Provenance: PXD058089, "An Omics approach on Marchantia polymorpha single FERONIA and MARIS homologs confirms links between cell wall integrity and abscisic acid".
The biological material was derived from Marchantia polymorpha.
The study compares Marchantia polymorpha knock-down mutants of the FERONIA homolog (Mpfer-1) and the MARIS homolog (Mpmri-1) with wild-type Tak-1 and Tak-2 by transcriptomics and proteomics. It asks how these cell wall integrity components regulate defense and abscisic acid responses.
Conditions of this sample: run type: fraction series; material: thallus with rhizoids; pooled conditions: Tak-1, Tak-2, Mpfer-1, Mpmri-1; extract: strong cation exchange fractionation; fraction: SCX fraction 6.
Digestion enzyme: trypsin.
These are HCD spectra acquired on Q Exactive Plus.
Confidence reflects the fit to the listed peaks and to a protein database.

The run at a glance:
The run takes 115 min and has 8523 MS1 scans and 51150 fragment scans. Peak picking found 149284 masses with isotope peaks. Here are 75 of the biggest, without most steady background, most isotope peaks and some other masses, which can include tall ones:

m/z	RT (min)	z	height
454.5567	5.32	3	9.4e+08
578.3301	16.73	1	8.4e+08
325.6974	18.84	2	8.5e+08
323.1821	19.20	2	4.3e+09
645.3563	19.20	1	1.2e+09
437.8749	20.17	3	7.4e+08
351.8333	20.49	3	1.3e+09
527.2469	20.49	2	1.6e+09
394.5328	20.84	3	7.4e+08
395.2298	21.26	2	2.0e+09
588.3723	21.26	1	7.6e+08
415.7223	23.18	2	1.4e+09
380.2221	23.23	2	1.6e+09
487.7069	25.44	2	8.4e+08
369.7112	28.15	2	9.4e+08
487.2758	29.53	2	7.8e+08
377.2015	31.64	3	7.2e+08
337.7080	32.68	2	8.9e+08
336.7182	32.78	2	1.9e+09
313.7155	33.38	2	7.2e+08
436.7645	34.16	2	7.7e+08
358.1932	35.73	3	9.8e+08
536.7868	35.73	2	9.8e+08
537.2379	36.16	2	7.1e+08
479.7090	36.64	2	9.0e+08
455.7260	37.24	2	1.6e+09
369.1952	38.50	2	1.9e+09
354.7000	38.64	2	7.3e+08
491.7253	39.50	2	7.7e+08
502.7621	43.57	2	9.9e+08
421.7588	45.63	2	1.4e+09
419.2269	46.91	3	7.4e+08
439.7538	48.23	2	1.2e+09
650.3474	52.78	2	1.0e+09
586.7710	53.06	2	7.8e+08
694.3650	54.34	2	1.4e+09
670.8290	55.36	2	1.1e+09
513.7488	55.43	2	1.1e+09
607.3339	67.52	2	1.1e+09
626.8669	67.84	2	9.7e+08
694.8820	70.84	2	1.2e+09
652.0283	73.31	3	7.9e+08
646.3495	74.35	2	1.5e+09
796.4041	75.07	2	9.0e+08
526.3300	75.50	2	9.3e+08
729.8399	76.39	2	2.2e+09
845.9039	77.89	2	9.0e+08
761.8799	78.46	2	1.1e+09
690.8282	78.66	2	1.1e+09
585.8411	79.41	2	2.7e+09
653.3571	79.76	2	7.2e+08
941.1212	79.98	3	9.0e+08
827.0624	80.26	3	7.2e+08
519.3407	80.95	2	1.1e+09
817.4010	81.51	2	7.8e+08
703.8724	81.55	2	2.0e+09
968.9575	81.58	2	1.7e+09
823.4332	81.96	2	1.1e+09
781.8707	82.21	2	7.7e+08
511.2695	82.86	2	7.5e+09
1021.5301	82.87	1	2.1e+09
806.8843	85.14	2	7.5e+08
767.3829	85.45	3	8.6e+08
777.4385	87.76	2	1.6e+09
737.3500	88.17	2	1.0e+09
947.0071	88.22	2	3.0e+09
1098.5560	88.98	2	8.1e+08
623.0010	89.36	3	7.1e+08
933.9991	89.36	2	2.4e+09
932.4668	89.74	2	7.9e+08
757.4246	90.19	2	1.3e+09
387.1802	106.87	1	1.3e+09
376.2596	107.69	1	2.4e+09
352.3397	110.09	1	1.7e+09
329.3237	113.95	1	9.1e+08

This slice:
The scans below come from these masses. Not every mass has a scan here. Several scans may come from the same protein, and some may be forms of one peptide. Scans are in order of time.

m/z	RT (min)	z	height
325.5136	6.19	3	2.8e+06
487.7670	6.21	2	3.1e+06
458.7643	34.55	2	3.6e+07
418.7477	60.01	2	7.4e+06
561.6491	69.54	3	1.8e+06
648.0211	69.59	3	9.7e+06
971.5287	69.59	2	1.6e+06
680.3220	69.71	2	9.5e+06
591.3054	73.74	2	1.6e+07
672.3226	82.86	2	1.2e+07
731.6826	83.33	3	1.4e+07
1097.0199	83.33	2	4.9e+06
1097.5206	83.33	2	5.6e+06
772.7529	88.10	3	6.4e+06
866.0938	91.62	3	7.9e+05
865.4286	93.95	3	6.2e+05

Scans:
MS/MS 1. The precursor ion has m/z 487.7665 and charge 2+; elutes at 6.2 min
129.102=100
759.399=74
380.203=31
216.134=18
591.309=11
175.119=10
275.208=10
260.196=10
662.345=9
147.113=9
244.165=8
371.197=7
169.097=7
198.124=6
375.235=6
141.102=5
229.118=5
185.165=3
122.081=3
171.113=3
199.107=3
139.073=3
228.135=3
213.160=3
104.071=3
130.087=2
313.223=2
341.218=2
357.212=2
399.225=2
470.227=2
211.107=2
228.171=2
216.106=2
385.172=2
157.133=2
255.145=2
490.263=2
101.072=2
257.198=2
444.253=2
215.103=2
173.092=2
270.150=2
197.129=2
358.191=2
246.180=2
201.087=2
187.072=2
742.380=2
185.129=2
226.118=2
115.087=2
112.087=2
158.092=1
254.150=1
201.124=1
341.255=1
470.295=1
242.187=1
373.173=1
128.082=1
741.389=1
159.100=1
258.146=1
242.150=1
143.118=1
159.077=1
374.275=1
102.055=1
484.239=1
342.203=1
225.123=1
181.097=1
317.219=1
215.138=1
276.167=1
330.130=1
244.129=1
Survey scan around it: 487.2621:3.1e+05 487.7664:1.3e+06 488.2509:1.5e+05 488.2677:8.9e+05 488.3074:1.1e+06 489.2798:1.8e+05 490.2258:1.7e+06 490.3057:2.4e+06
Assignments: 112.087: immonium R-NH3; 141.102: int(PA-CO); 158.092: y1-NH3; 169.097: int(PA); 173.092: int(AT); 175.119: y1; 198.124: b2-H2O; 199.107: b2-NH3; 201.124: int(VT); 215.103: int(DV); 216.134: b2; 276.167: y2; 371.197: y7-H2O++; 375.235: y3; 380.203: y7++; 385.172: int(PATD); 444.253: y8++; 484.239: int(PATDV); 490.263: y4; 591.309: y5; 662.345: y6; 741.389: y7-H2O; 742.380: y7-NH3; 759.399: y7
Peptide call: SKPATDVTR (confident, 99%)
Source protein: phenylalanine--tRNA ligase (AXG93_4225s1420, A0A176WRT3)

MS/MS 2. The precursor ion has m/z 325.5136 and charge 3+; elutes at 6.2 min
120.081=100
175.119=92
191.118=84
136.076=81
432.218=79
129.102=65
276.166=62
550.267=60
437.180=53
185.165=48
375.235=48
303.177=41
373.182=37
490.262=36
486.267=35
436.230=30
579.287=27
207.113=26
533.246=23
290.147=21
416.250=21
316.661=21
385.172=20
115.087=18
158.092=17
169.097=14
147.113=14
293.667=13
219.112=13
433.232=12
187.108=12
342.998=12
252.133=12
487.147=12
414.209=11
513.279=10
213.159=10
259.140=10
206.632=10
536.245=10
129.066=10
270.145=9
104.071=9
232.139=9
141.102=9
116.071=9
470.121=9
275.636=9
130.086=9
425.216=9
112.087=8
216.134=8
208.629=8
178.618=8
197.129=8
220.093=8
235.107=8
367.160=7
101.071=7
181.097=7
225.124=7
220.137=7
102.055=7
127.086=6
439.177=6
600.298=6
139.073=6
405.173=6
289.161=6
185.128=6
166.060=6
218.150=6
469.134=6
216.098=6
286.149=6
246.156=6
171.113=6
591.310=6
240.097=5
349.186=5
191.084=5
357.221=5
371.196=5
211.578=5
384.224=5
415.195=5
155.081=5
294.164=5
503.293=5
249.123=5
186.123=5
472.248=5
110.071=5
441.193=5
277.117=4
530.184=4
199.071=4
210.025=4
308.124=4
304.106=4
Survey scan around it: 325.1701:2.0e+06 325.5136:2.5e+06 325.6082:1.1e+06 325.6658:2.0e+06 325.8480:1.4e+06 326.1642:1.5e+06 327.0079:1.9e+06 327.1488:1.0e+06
Same neutral mass as scan 1, in a different charge state and at about the same time. The peaks in common include scan 1's b2, y1, y2, y3, y4 and y5.
Assignments: 112.087: immonium R-NH3; 158.092: y1-NH3; 175.119: y1; 216.134: b2; 259.140: y2-NH3; 276.166: y2; 357.221: y3-H2O; 371.196: y7-H2O++; 375.235: y3; 384.224: b4; 472.248: y4-H2O; 490.262: y4; 591.310: y5; 600.298: b6
Peptide call: SKPATDVTR (confident, 99%)
Source protein: phenylalanine--tRNA ligase (AXG93_4225s1420, A0A176WRT3)

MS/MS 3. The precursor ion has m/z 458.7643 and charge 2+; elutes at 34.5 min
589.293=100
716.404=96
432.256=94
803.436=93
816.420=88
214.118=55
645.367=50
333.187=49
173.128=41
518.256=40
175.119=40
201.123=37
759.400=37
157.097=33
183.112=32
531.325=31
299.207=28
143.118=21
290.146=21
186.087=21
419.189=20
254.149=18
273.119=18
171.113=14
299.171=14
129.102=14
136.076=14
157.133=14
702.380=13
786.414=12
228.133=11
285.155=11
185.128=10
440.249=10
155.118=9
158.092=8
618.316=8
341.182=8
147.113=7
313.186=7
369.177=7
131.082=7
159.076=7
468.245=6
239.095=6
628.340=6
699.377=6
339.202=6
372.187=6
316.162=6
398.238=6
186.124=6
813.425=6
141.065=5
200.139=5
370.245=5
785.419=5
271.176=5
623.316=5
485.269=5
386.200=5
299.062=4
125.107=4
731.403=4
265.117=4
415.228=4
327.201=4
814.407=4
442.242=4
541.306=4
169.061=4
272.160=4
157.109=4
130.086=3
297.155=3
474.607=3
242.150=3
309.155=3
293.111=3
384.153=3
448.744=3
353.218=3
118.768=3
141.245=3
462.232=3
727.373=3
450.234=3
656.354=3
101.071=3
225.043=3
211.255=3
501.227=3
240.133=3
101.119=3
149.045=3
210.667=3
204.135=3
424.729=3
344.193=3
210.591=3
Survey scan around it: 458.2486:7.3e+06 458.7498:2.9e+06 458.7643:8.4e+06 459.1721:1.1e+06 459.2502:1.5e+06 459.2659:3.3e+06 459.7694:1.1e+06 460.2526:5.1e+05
Assignments: 129.102: int(VG-CO); 131.082: int(SA-CO); 141.065: int(SA-H2O); 157.097: int(VG); 157.109: y1-H2O; 158.092: y1-NH3; 159.076: int(SA); 173.128: a2; 175.119: y1; 183.112: b2-H2O; 186.087: int(AN); 186.124: int(NV-CO); 201.123: b2; 214.118: int(NV); 254.149: b3-H2O; 272.160: b3; 273.119: int(SAN); 285.155: int(ANV); 313.186: int(NVV); 316.162: y3-NH3; 333.187: y3; 369.177: b4-NH3; 372.187: int(SANV); 386.200: b4; 415.228: y4-NH3; 432.256: y4; 468.245: b5-NH3; 485.269: b5; 531.325: y5; 628.340: y6-NH3; 645.367: y6; 699.377: y7-NH3; 716.404: y7; 785.419: y8-H2O; 786.414: y8-NH3; 803.436: y8
Peptide call: LSANVVGTR (confident, 99%)
Source protein: PCI domain-containing protein (AXG93_900s1060, A0A176W226)

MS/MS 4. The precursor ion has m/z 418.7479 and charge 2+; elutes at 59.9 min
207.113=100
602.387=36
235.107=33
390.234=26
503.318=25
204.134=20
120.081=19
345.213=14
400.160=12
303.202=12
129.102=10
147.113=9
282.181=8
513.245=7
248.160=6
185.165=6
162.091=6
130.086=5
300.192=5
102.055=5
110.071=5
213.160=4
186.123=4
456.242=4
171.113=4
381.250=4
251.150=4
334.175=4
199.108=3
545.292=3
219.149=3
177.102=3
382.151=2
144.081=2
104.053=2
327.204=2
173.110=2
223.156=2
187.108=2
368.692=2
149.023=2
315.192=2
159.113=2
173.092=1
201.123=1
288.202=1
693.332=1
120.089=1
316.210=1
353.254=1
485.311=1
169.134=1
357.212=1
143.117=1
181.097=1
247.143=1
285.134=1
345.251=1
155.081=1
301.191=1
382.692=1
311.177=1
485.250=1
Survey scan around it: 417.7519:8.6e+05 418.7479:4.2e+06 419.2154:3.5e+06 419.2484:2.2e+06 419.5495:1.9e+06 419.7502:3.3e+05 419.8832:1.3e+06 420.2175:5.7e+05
Assignments: 120.081: immonium F; 129.102: y1-H2O; 130.086: y1-NH3; 147.113: y1; 185.165: int(VI-CO); 186.123: y2-H2O; 187.108: y2-NH3; 201.123: int(IS); 204.134: y2; 207.113: a2; 213.160: int(VI); 219.149: int(FV-CO); 235.107: b2; 247.143: int(FV); 282.181: int(VIS-H2O); 300.192: int(VIS); 303.202: y3; 334.175: b3; 357.212: int(ISVG); 390.234: y4; 485.311: y5-H2O; 503.318: y5; 602.387: y6
Peptide call: SFVISVGK (confident, 99%)
Source protein: PCI domain-containing protein (AXG93_900s1060, A0A176W226)
Apparently also in the isolation window: DFHLPTAEPTK (3+, m/z 419.22): 248.160: y2; 345.213: y3; 400.160: b3; 513.245: b4; 545.292: y5

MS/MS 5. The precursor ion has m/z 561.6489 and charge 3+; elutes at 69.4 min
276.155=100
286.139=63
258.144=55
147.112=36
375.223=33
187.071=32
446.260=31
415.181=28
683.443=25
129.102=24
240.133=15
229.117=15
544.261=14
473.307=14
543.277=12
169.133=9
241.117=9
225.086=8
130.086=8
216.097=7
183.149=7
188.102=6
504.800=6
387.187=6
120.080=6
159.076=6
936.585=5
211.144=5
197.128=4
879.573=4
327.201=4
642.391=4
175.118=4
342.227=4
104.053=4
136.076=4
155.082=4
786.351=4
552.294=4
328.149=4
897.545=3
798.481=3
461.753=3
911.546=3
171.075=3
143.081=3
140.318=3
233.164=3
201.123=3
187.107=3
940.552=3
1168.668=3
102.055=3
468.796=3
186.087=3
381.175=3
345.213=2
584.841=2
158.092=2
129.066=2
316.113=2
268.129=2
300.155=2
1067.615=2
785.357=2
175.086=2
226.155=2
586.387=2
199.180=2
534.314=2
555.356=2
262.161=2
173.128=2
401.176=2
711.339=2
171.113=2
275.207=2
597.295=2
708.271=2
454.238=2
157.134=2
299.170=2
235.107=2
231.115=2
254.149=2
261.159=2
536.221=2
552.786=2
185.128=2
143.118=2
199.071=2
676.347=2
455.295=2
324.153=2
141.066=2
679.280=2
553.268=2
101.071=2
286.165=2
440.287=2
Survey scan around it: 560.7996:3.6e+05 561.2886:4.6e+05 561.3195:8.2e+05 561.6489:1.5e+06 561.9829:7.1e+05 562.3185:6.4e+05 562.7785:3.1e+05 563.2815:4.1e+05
Assignments: 104.053: immonium M; 129.102: y1-H2O; 130.086: y1-NH3; 147.112: y1; 188.102: a2; 199.071: b2-NH3; 216.097: b2; 275.207: y2; 342.227: y6++; 401.176: b4; 440.287: y8++; 455.295: y4-H2O; 468.796: y9++; 473.307: y4; 534.314: y10++; 584.841: y11++; 586.387: y5; 597.295: b6-H2O; 683.443: y6; 785.357: b8-H2O; 786.351: b8-NH3; 879.573: y8; 936.585: y9; 1067.615: y10; 1168.668: y11
Peptide call: NTNALTMGPVPLPTKK with an M+1 precursor (confident, 99%)
Source protein: Small ribosomal subunit protein uS10c (AXG93_2550s1090, A0A176VN72)

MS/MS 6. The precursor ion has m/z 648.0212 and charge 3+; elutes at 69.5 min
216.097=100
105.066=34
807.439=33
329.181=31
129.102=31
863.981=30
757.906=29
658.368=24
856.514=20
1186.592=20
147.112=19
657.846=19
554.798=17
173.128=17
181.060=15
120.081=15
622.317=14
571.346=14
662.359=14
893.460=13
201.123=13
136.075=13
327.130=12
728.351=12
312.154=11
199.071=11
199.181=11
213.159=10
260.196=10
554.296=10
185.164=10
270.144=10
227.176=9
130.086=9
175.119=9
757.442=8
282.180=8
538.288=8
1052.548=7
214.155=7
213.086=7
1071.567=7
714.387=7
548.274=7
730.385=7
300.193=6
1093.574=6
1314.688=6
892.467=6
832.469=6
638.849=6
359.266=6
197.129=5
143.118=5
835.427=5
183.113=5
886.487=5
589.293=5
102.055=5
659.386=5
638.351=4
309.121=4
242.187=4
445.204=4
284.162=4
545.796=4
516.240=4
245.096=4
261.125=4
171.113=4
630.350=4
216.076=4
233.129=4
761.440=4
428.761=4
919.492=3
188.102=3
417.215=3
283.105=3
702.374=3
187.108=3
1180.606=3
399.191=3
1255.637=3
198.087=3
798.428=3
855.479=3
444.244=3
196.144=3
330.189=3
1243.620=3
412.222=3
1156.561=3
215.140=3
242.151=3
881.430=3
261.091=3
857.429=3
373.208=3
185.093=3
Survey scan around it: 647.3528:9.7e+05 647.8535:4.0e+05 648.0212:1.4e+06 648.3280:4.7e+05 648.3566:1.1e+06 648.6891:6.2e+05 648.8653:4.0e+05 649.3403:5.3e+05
Assignments: 102.055: immonium E; 129.102: y1-H2O; 130.086: y1-NH3; 147.112: y1; 173.128: int(SI-CO); 183.113: int(SI-H2O); 185.093: int(SP); 185.164: int(LV-CO); 187.108: int(VS); 188.102: a2; 198.087: b2-H2O; 199.071: b2-NH3; 201.123: int(SI); 213.086: int(PD); 213.159: int(LV); 214.155: int(QL-CO); 216.097: b2; 242.151: int(QL); 242.187: y2-H2O; 260.196: y2; 282.180: int(LVS-H2O); 284.162: int(VSP); 300.193: int(LVS); 312.154: b3-NH3; 329.181: b3; 359.266: y3; 444.244: int(SIKD); 571.346: y5; 657.846: y12++; 714.387: y13++; 757.442: y7; 757.906: y14++; 798.428: y15-H2O++; 807.439: y15++; 863.981: y16++; 886.487: y8; 919.492: y17-NH3++; 1071.567: y10; 1186.592: y11; 1314.688: y12
Peptide call: SQLVSIKDGQEVSPDVIK (confident, 99%)
Source protein: phenylalanine--tRNA ligase (AXG93_4225s1420, A0A176WRT3)

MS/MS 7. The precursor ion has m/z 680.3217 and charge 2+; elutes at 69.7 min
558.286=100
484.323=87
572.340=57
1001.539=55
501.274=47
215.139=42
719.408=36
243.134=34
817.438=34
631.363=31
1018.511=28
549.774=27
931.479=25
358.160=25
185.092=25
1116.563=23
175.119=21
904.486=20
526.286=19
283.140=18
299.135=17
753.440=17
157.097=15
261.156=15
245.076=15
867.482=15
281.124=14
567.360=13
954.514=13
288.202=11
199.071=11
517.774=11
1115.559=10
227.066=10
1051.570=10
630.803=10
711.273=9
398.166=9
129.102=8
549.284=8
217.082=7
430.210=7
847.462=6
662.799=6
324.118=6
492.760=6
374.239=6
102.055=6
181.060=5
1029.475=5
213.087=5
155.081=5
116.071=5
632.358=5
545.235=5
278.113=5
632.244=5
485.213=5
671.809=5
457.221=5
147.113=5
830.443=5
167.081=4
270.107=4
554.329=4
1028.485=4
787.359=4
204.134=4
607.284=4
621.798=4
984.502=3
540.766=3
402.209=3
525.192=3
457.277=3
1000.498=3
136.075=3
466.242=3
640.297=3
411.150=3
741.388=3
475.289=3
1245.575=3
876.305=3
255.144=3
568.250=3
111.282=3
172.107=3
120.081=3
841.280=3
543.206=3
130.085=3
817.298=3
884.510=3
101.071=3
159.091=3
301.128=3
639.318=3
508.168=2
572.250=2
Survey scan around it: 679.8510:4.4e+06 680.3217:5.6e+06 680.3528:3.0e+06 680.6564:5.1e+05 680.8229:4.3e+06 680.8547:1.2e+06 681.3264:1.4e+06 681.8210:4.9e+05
Assignments: 102.055: a1; 159.091: immonium W; 175.119: y1; 217.082: a2; 227.066: b2-H2O; 245.076: b2; 281.124: int(PSN-H2O); 288.202: y2; 299.135: int(PSN); 324.118: b3-H2O; 411.150: b4-H2O; 466.242: y7++; 484.323: y4; 485.213: int(PSNW); 525.192: b5-H2O; 526.286: y9-CH4SO++; 543.206: b5; 549.284: y9-H2O++; 549.774: y9-NH3++; 558.286: y9++; 567.360: y5-CH4SO; 607.284: y10-NH3++; 631.363: y5; 632.244: int(PSNWM(+15.99)); 671.809: p-NH3++; 711.273: b6-H2O; 753.440: y6-CH4SO; 817.438: y6; 867.482: y7-CH4SO; 931.479: y7; 954.514: y8-CH4SO; 1000.498: y8-H2O; 1018.511: y8; 1051.570: y9-CH4SO; 1115.559: y9
Peptide call: EDPSNWM(+15.99)PVLR (confident, 99%)
Source protein: PCI domain-containing protein (AXG93_900s1060, A0A176W226)
Apparently also in the isolation window: IEDPGQFPTLGGK (2+, m/z 679.85): 147.113: y1; 204.134: y2; 243.134: b2; 261.156: y3; 358.160: b3; 374.239: y4; 475.289: y5; 572.340: y6; 719.408: y7; 787.359: b7; 847.462: y8; 904.486: y9; 1001.539: y10; 1116.563: y11

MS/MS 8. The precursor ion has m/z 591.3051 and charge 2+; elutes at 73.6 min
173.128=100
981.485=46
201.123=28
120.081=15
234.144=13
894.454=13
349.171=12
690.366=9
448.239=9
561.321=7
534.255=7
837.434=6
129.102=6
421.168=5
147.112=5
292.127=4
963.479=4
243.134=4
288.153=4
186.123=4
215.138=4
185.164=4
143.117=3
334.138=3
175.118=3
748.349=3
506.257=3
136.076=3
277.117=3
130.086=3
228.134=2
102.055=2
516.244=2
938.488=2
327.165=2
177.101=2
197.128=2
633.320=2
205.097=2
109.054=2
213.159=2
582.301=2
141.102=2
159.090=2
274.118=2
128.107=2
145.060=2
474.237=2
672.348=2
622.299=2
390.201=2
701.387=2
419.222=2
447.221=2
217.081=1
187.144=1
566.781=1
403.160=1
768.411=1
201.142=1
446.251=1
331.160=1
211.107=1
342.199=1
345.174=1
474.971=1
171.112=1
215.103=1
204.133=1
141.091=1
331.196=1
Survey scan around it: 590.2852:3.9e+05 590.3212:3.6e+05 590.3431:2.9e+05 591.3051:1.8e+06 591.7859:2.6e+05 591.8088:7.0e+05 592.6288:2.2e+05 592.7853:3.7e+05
Assignments: 102.055: immonium E; 120.081: immonium F; 129.102: y1-H2O; 130.086: y1-NH3; 145.060: int(SG); 147.112: y1; 173.128: a2; 177.101: int(GF-CO); 185.164: int(LV-CO); 201.123: b2; 205.097: int(GF); 213.159: int(LV); 215.103: int(VD); 215.138: int(EL-CO); 234.144: y2; 243.134: int(EL); 274.118: int(SGF-H2O); 277.117: int(FE); 288.153: b3; 292.127: int(SGF); 327.165: b4-H2O; 331.160: y3-H2O; 334.138: int(GFE); 342.199: int(ELV); 345.174: b4; 349.171: y3; 390.201: int(FEL); 419.222: y7++; 421.168: int(SGFE); 447.221: int(GFEL); 448.239: y4; 474.237: b5-H2O; 561.321: y5; 582.301: p-H2O++; 672.348: y6-H2O; 690.366: y6; 837.434: y7; 894.454: y8; 963.479: y9-H2O; 981.485: y9
Peptide call: SLSGFELVDSK (confident, 99%)
Source protein: phenylalanine--tRNA ligase (AXG93_4225s1420, A0A176WRT3)

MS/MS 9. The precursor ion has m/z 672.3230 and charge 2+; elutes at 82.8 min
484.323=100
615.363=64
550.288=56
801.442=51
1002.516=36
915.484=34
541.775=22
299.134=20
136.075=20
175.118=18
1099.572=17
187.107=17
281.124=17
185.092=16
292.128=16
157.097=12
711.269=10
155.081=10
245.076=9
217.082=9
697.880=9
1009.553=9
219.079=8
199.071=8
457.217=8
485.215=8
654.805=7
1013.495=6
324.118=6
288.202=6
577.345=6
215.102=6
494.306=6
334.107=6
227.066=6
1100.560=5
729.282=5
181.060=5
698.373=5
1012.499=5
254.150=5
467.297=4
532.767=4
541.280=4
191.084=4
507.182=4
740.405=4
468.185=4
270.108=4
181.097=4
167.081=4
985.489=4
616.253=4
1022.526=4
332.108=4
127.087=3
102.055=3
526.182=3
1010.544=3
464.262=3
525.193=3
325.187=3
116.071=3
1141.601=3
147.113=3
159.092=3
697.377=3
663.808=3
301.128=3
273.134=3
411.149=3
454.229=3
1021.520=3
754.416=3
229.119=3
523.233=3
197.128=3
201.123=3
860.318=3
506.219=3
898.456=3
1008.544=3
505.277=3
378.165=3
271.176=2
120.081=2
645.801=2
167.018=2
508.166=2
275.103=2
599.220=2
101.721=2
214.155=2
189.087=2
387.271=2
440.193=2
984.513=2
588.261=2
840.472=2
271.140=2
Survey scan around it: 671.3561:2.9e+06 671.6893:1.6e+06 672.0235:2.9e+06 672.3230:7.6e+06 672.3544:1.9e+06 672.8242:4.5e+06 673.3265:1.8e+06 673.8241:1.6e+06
Relative to scan 7, this peptide measures about 16.00 Da lighter. Shared peaks include that scan's b2, y1, y2 and y4. Shifted by that mass: scan 7's y5 to 615.363, y6 to 801.442, y7 to 915.484, y8 to 1002.516, y9 to 1099.572.
Assignments: 102.055: a1; 157.097: int(PS-CO); 159.092: immonium W; 167.081: int(PS-H2O); 175.118: y1; 185.092: int(PS); 197.128: int(PV); 217.082: a2; 227.066: b2-H2O; 245.076: b2; 271.176: y2-NH3; 273.134: int(NW-CO); 281.124: int(PSN-H2O); 288.202: y2; 299.134: int(PSN); 301.128: int(NW); 324.118: b3-H2O; 387.271: y3; 411.149: b4-H2O; 467.297: y4-NH3; 484.323: y4; 485.215: int(PSNW); 525.193: b5-H2O; 526.182: b5-NH3; 541.280: y9-H2O++; 541.775: y9-NH3++; 550.288: y9++; 615.363: y5; 616.253: int(PSNWM); 663.808: p-NH3++; 711.269: b6-H2O; 729.282: b6; 801.442: y6; 860.318: b7; 898.456: y7-NH3; 915.484: y7; 984.513: y8-H2O; 985.489: y8-NH3; 1002.516: y8; 1099.572: y9
Peptide call: EDPSNWMPVLR (confident, 99%)
Source protein: PCI domain-containing protein (AXG93_900s1060, A0A176W226)

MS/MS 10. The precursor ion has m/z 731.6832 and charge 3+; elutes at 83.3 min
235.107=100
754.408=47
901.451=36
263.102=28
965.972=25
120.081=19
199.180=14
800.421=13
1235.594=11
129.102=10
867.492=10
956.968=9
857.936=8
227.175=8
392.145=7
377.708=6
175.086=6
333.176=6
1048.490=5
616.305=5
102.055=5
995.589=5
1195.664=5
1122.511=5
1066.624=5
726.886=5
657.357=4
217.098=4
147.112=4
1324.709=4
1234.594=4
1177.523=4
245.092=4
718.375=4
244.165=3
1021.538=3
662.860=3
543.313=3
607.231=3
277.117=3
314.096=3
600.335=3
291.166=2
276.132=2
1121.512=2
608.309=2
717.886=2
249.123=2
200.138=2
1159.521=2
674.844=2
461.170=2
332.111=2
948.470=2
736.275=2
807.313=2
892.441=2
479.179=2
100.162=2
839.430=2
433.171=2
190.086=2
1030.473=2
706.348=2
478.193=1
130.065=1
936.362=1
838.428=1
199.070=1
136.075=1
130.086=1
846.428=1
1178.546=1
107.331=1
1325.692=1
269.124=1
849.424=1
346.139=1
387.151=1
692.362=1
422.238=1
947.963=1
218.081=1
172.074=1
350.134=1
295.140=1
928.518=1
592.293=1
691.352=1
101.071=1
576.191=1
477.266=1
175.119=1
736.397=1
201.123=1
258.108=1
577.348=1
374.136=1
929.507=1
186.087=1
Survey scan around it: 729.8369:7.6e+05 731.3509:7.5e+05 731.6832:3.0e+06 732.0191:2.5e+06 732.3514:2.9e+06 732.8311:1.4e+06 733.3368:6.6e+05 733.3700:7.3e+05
Assignments: 101.071: immonium Q; 102.055: immonium E; 120.081: immonium F; 129.102: y1-H2O; 130.086: y1-NH3; 147.112: y1; 200.138: int(AK); 235.107: a2; 245.092: b2-H2O; 249.123: int(FE-CO); 258.108: int(QE); 263.102: b2; 276.132: int(FQ); 277.117: int(FE); 314.096: int(ESD-H2O); 332.111: int(ESD); 333.176: y3; 350.134: int(SDF); 374.136: b3-H2O; 377.708: y8++; 387.151: int(QEE); 392.145: b3; 422.238: int(PGGPL); 461.170: b4-H2O; 478.193: int(SDFQ); 479.179: b4; 543.313: y5; 576.191: b5-H2O; 600.335: y6; 657.357: y7; 662.860: y13++; 717.886: y14-H2O++; 718.375: y14-NH3++; 726.886: y14++; 736.397: y8-H2O; 754.408: y8; 800.421: y15++; 849.424: y16-NH3++; 857.936: y16++; 867.492: y9; 892.441: y17-H2O++; 901.451: y17++; 956.968: y18-H2O++; 965.972: y18++; 995.589: y10; 1066.624: y11; 1195.664: y12; 1324.709: y13
Peptide call: DFESDFQEEAKLPGGPLGEK (confident, 99%)
Source protein: PCI domain-containing protein (AXG93_900s1060, A0A176W226)

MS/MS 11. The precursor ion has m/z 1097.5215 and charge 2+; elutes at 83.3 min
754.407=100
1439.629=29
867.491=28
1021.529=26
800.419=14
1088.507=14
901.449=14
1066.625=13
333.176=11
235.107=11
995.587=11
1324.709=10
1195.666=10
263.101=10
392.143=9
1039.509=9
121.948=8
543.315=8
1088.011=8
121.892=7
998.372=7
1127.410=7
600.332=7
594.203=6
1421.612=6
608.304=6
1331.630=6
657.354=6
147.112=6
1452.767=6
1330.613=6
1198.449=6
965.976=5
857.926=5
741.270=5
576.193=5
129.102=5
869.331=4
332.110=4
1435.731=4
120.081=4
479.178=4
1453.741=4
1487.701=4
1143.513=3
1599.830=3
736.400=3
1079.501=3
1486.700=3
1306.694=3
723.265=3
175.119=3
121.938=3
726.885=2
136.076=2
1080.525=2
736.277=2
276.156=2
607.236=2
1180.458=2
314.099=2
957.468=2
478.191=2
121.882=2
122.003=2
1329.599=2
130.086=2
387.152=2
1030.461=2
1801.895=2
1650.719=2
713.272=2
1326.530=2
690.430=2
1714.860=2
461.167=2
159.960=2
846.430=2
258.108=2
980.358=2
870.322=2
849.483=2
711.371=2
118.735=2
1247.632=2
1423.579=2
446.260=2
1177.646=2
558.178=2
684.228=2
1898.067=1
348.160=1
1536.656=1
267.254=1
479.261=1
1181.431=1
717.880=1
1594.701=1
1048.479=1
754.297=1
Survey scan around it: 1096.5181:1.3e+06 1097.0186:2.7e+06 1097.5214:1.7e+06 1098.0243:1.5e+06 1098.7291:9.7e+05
Assignments: 120.081: immonium F; 129.102: y1-H2O; 130.086: y1-NH3; 147.112: y1; 235.107: a2; 258.108: int(QE); 263.101: b2; 276.156: y2; 314.099: int(ESD-H2O); 332.110: int(ESD); 333.176: y3; 387.152: int(QEE); 392.143: b3; 446.260: y4; 461.167: b4-H2O; 478.191: int(SDFQ); 479.178: b4; 479.261: int(PGGPLG); 543.315: y5; 576.193: b5-H2O; 594.203: b5; 600.332: y6; 657.354: y7; 713.272: a6; 717.880: y14-H2O++; 723.265: b6-H2O; 726.885: y14++; 736.400: y8-H2O; 741.270: b6; 754.407: y8; 800.419: y15++; 849.483: y9-H2O; 857.926: y16++; 867.491: y9; 869.331: b7; 901.449: y17++; 957.468: y18-NH3++; 965.976: y18++; 980.358: b8-H2O; 995.587: y10; 998.372: b8; 1039.509: y19++; 1066.625: y11; 1088.011: p-H2O++; 1088.507: p-NH3++; 1127.410: b9; 1177.646: y12-H2O; 1181.431: b10-NH3; 1195.666: y12; 1198.449: b10; 1306.694: y13-H2O; 1324.709: y13; 1421.612: b12-H2O; 1435.731: y14-NH3; 1439.629: b12; 1452.767: y14; 1599.830: y15; 1650.719: b15; 1714.860: y16; 1801.895: y17
Peptide call: DFESDFQEEAKLPGGPLGEK with an M+1 precursor (confident, 99%)
Source protein: PCI domain-containing protein (AXG93_900s1060, A0A176W226)

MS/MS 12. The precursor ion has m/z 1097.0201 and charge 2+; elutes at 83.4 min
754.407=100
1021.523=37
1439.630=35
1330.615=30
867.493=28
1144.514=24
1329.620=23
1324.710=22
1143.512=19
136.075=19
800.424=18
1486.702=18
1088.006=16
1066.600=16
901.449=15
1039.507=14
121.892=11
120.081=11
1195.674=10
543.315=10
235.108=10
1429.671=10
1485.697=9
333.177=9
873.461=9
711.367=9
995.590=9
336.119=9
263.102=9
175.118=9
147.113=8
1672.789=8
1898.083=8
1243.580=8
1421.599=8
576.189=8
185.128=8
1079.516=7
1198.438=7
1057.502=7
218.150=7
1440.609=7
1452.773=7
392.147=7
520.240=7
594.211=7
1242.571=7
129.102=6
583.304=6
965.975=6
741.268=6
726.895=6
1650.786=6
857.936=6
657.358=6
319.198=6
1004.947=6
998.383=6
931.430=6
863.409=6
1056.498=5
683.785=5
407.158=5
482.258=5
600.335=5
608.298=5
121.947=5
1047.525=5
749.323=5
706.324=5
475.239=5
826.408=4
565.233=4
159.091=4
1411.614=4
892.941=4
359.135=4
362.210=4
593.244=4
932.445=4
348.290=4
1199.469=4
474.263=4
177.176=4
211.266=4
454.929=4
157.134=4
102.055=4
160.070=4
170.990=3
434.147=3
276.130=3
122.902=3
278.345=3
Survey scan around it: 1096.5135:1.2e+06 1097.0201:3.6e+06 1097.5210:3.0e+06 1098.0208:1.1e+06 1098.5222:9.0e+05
Same neutral mass as scan 10, at another charge and at about the same time. The peaks in common include scan 10's y10, y12, y13, y14++, y15++, y16++, y17++ and y18++.
Assignments: 102.055: immonium E; 120.081: immonium F; 129.102: y1-H2O; 147.113: y1; 235.108: a2; 263.102: b2; 333.177: y3; 392.147: b3; 543.315: y5; 576.189: b5-H2O; 583.304: y6-NH3; 594.211: b5; 600.335: y6; 657.358: y7; 726.895: y14++; 741.268: b6; 754.407: y8; 800.424: y15++; 857.936: y16++; 867.493: y9; 892.941: y17-NH3++; 901.449: y17++; 965.975: y18++; 995.590: y10; 998.383: b8; 1039.507: y19++; 1088.006: p-H2O++; 1195.674: y12; 1324.710: y13; 1439.630: b12; 1452.773: y14
Peptide call: DFESDFQEEAKLPGGPLGEK (confident, 99%)
Source protein: PCI domain-containing protein (AXG93_900s1060, A0A176W226)
Apparently also in the isolation window: IAYGDWGVSVSTEDGATYTAK (2+, m/z 1096.01): 185.128: b2; 218.150: y2; 319.198: y3; 482.258: y4; 520.240: b5; 706.324: b6; 711.367: y7; 1143.512: y11; 1329.620: y13

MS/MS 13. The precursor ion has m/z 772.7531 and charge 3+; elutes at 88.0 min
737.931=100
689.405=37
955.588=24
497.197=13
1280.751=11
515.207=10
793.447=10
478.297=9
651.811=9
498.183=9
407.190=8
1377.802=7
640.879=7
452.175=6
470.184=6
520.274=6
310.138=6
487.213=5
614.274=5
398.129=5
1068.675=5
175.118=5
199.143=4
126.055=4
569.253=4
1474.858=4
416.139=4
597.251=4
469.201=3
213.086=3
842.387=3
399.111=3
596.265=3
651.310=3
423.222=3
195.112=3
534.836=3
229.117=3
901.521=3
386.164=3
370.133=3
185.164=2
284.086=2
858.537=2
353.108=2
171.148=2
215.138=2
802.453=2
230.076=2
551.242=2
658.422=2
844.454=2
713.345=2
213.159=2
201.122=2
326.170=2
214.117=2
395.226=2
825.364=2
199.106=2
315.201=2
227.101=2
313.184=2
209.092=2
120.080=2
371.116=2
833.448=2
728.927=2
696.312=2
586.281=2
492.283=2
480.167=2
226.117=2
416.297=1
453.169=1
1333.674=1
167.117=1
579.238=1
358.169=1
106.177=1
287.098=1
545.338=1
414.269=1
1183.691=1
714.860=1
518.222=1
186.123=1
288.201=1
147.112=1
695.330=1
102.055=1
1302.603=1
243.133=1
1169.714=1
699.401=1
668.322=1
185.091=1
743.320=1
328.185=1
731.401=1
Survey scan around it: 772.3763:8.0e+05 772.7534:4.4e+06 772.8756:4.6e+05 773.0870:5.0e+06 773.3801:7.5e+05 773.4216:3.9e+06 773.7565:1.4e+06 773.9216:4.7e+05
Assignments: 102.055: a1; 167.117: int(PP-CO); 171.148: int(VV-CO); 175.118: y1; 185.091: int(PS); 186.123: int(NV-CO); 195.112: int(PP); 199.106: int(EP-CO); 199.143: int(VV); 201.122: int(SL); 209.092: int(EP-H2O); 213.086: int(PD); 214.117: int(NV); 215.138: int(LE-CO); 227.101: int(EP); 229.117: int(VE); 230.076: int(DN); 243.133: int(LE); 284.086: b3-H2O; 287.098: int(GDN); 310.138: int(PPD); 313.184: int(NVV); 326.170: int(VEP); 328.185: int(VVE); 386.164: int(GDNV); 398.129: b4-H2O; 399.111: b4-NH3; 407.190: int(PPPD); 416.139: b4; 416.297: y3; 423.222: int(VEPP); 478.297: y8++; 487.213: a5; 497.197: b5-H2O; 498.183: b5-NH3; 515.207: b5; 520.274: int(PPPDI); 534.836: y9++; 545.338: y4; 586.281: a6; 596.265: b6-H2O; 597.251: b6-NH3; 614.274: b6; 640.879: y11++; 658.422: y5; 689.405: y12++; 695.330: b7-H2O; 696.312: b7-NH3; 713.345: b7; 728.927: y13-H2O++; 737.931: y13++; 793.447: y14-H2O++; 802.453: y14++; 825.364: b8-NH3; 842.387: b8; 858.537: y7; 901.521: y16++; 955.588: y8; 1068.675: y9; 1183.691: y10; 1280.751: y11; 1377.802: y12; 1474.858: y13
Peptide call: EGDNVVVEPPPDIPSLLELKR (confident, 99%)
Source protein: PCI domain-containing protein (AXG93_900s1060, A0A176W226)
Apparently also in the isolation window: LVFGGDLPFGEVPAK (2+, m/z 773.42): 147.112: y1; 213.159: b2; 315.201: y3; 414.269: y4; 844.454: y8; 1333.674: y13

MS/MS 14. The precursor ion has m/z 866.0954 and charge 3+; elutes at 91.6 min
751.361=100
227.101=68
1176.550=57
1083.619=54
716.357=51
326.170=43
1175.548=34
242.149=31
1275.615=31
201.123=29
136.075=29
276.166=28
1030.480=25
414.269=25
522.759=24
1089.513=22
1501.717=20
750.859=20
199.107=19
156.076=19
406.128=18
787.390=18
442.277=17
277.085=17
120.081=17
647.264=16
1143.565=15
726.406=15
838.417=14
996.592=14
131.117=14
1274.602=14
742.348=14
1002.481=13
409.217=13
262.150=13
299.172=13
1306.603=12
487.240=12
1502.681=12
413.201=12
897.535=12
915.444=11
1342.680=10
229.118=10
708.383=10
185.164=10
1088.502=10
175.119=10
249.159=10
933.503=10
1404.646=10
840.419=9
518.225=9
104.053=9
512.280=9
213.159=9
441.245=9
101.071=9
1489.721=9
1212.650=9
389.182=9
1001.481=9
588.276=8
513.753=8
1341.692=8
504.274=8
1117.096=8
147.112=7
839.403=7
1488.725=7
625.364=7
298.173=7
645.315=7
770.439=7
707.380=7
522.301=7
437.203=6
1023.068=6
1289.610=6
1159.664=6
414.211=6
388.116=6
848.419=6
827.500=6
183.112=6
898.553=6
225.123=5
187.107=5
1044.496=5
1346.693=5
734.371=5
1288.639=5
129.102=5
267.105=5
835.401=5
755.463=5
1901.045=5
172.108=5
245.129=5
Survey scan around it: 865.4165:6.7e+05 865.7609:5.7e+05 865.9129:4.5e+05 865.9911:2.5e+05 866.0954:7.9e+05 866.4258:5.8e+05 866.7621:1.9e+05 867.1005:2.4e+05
Assignments: 101.071: a1; 104.053: immonium M; 136.075: immonium Y; 172.108: a2; 175.119: y1; 276.166: y2; 299.172: b3; 326.170: int(PDL); 504.274: y4; 645.315: y11-NH3++; 716.357: y6; 787.390: y7; 915.444: y8; 1030.480: y9; 1044.496: b10; 1089.513: y19-NH3++; 1143.565: y10; 1175.548: b11; 1176.550: b11 13C; 1288.639: b12; 1289.610: y11-NH3; 1306.603: y11
Peptide call: QAVTAM(+15.99)VQQAMLYIDQAPDLDTR with an M+2 precursor (confident, 98%)
Source protein: PCI domain-containing protein (AXG93_900s1060, A0A176W226)

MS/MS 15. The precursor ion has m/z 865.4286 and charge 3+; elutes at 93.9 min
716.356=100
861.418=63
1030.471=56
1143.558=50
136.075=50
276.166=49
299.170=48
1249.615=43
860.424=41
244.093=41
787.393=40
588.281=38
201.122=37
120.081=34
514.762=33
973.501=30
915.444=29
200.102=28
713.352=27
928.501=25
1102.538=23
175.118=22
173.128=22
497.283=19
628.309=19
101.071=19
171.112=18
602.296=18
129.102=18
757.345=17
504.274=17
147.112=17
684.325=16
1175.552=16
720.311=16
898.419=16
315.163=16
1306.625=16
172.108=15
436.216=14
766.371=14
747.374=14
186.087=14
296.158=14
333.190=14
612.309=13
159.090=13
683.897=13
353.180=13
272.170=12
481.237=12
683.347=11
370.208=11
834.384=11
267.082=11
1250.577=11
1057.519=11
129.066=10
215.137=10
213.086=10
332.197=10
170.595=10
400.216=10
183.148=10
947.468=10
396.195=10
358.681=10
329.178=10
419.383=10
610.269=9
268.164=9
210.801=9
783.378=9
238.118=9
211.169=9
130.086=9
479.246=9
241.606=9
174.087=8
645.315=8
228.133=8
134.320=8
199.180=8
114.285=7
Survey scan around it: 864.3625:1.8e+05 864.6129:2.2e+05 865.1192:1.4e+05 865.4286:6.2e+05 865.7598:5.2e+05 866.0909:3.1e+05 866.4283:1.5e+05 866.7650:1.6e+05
Assignments: 101.071: a1; 136.075: immonium Y; 172.108: a2; 175.118: y1; 200.102: b2; 276.166: y2; 299.170: b3; 358.681: y6++; 400.216: b4; 504.274: y4; 602.296: b6; 683.347: b7-H2O; 716.356: y6; 787.393: y7; 898.419: y8-NH3; 915.444: y8; 1030.471: y9; 1143.558: y10; 1175.552: b11; 1306.625: y11
Peptide call: QAVTAMVQQAM(+15.99)LYIDQAPDLDTR (confident, 99%)
Source protein: PCI domain-containing protein (AXG93_900s1060, A0A176W226)

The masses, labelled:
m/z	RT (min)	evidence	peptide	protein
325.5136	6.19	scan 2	SKPATDVTR	phenylalanine--tRNA ligase (A0A176WRT3)
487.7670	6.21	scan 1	SKPATDVTR	phenylalanine--tRNA ligase (A0A176WRT3)
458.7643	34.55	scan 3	LSANVVGTR	PCI domain-containing protein (A0A176W226)
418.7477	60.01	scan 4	SFVISVGK	PCI domain-containing protein (A0A176W226)
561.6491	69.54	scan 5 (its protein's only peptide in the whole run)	NTNALTMGPVPLPTKK with an M+1 precursor	Small ribosomal subunit protein uS10c (A0A176VN72) (rests on one peptide)
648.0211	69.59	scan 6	SQLVSIKDGQEVSPDVIK	phenylalanine--tRNA ligase (A0A176WRT3)
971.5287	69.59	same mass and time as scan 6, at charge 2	SQLVSIKDGQEVSPDVIK	phenylalanine--tRNA ligase (A0A176WRT3)
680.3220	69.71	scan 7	EDPSNWM(+15.99)PVLR	PCI domain-containing protein (A0A176W226)
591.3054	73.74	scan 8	SLSGFELVDSK	phenylalanine--tRNA ligase (A0A176WRT3)
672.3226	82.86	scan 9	EDPSNWMPVLR	PCI domain-containing protein (A0A176W226)
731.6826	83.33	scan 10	DFESDFQEEAKLPGGPLGEK	PCI domain-containing protein (A0A176W226)
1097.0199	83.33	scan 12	DFESDFQEEAKLPGGPLGEK	PCI domain-containing protein (A0A176W226)
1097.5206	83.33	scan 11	DFESDFQEEAKLPGGPLGEK with an M+1 precursor	PCI domain-containing protein (A0A176W226)
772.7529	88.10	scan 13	EGDNVVVEPPPDIPSLLELKR	PCI domain-containing protein (A0A176W226)
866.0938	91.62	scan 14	QAVTAM(+15.99)VQQAMLYIDQAPDLDTR with an M+2 precursor	PCI domain-containing protein (A0A176W226)
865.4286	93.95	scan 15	QAVTAMVQQAM(+15.99)LYIDQAPDLDTR	PCI domain-containing protein (A0A176W226)

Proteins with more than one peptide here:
- Scans 1, 2, 6 and 8: 3 peptides of phenylalanine--tRNA ligase (AXG93_4225s1420, A0A176WRT3). These scans cover residues 114-124, 206-223 and 252-260 of its 562 residues.
- Scans 3, 4, 7, 9, 10, 11, 12, 13, 14 and 15: 6 peptides of PCI domain-containing protein (AXG93_900s1060, A0A176W226). These scans cover residues 173-181, 216-238, 330-337, 344-364, 398-408 and 463-482 of its 593 residues.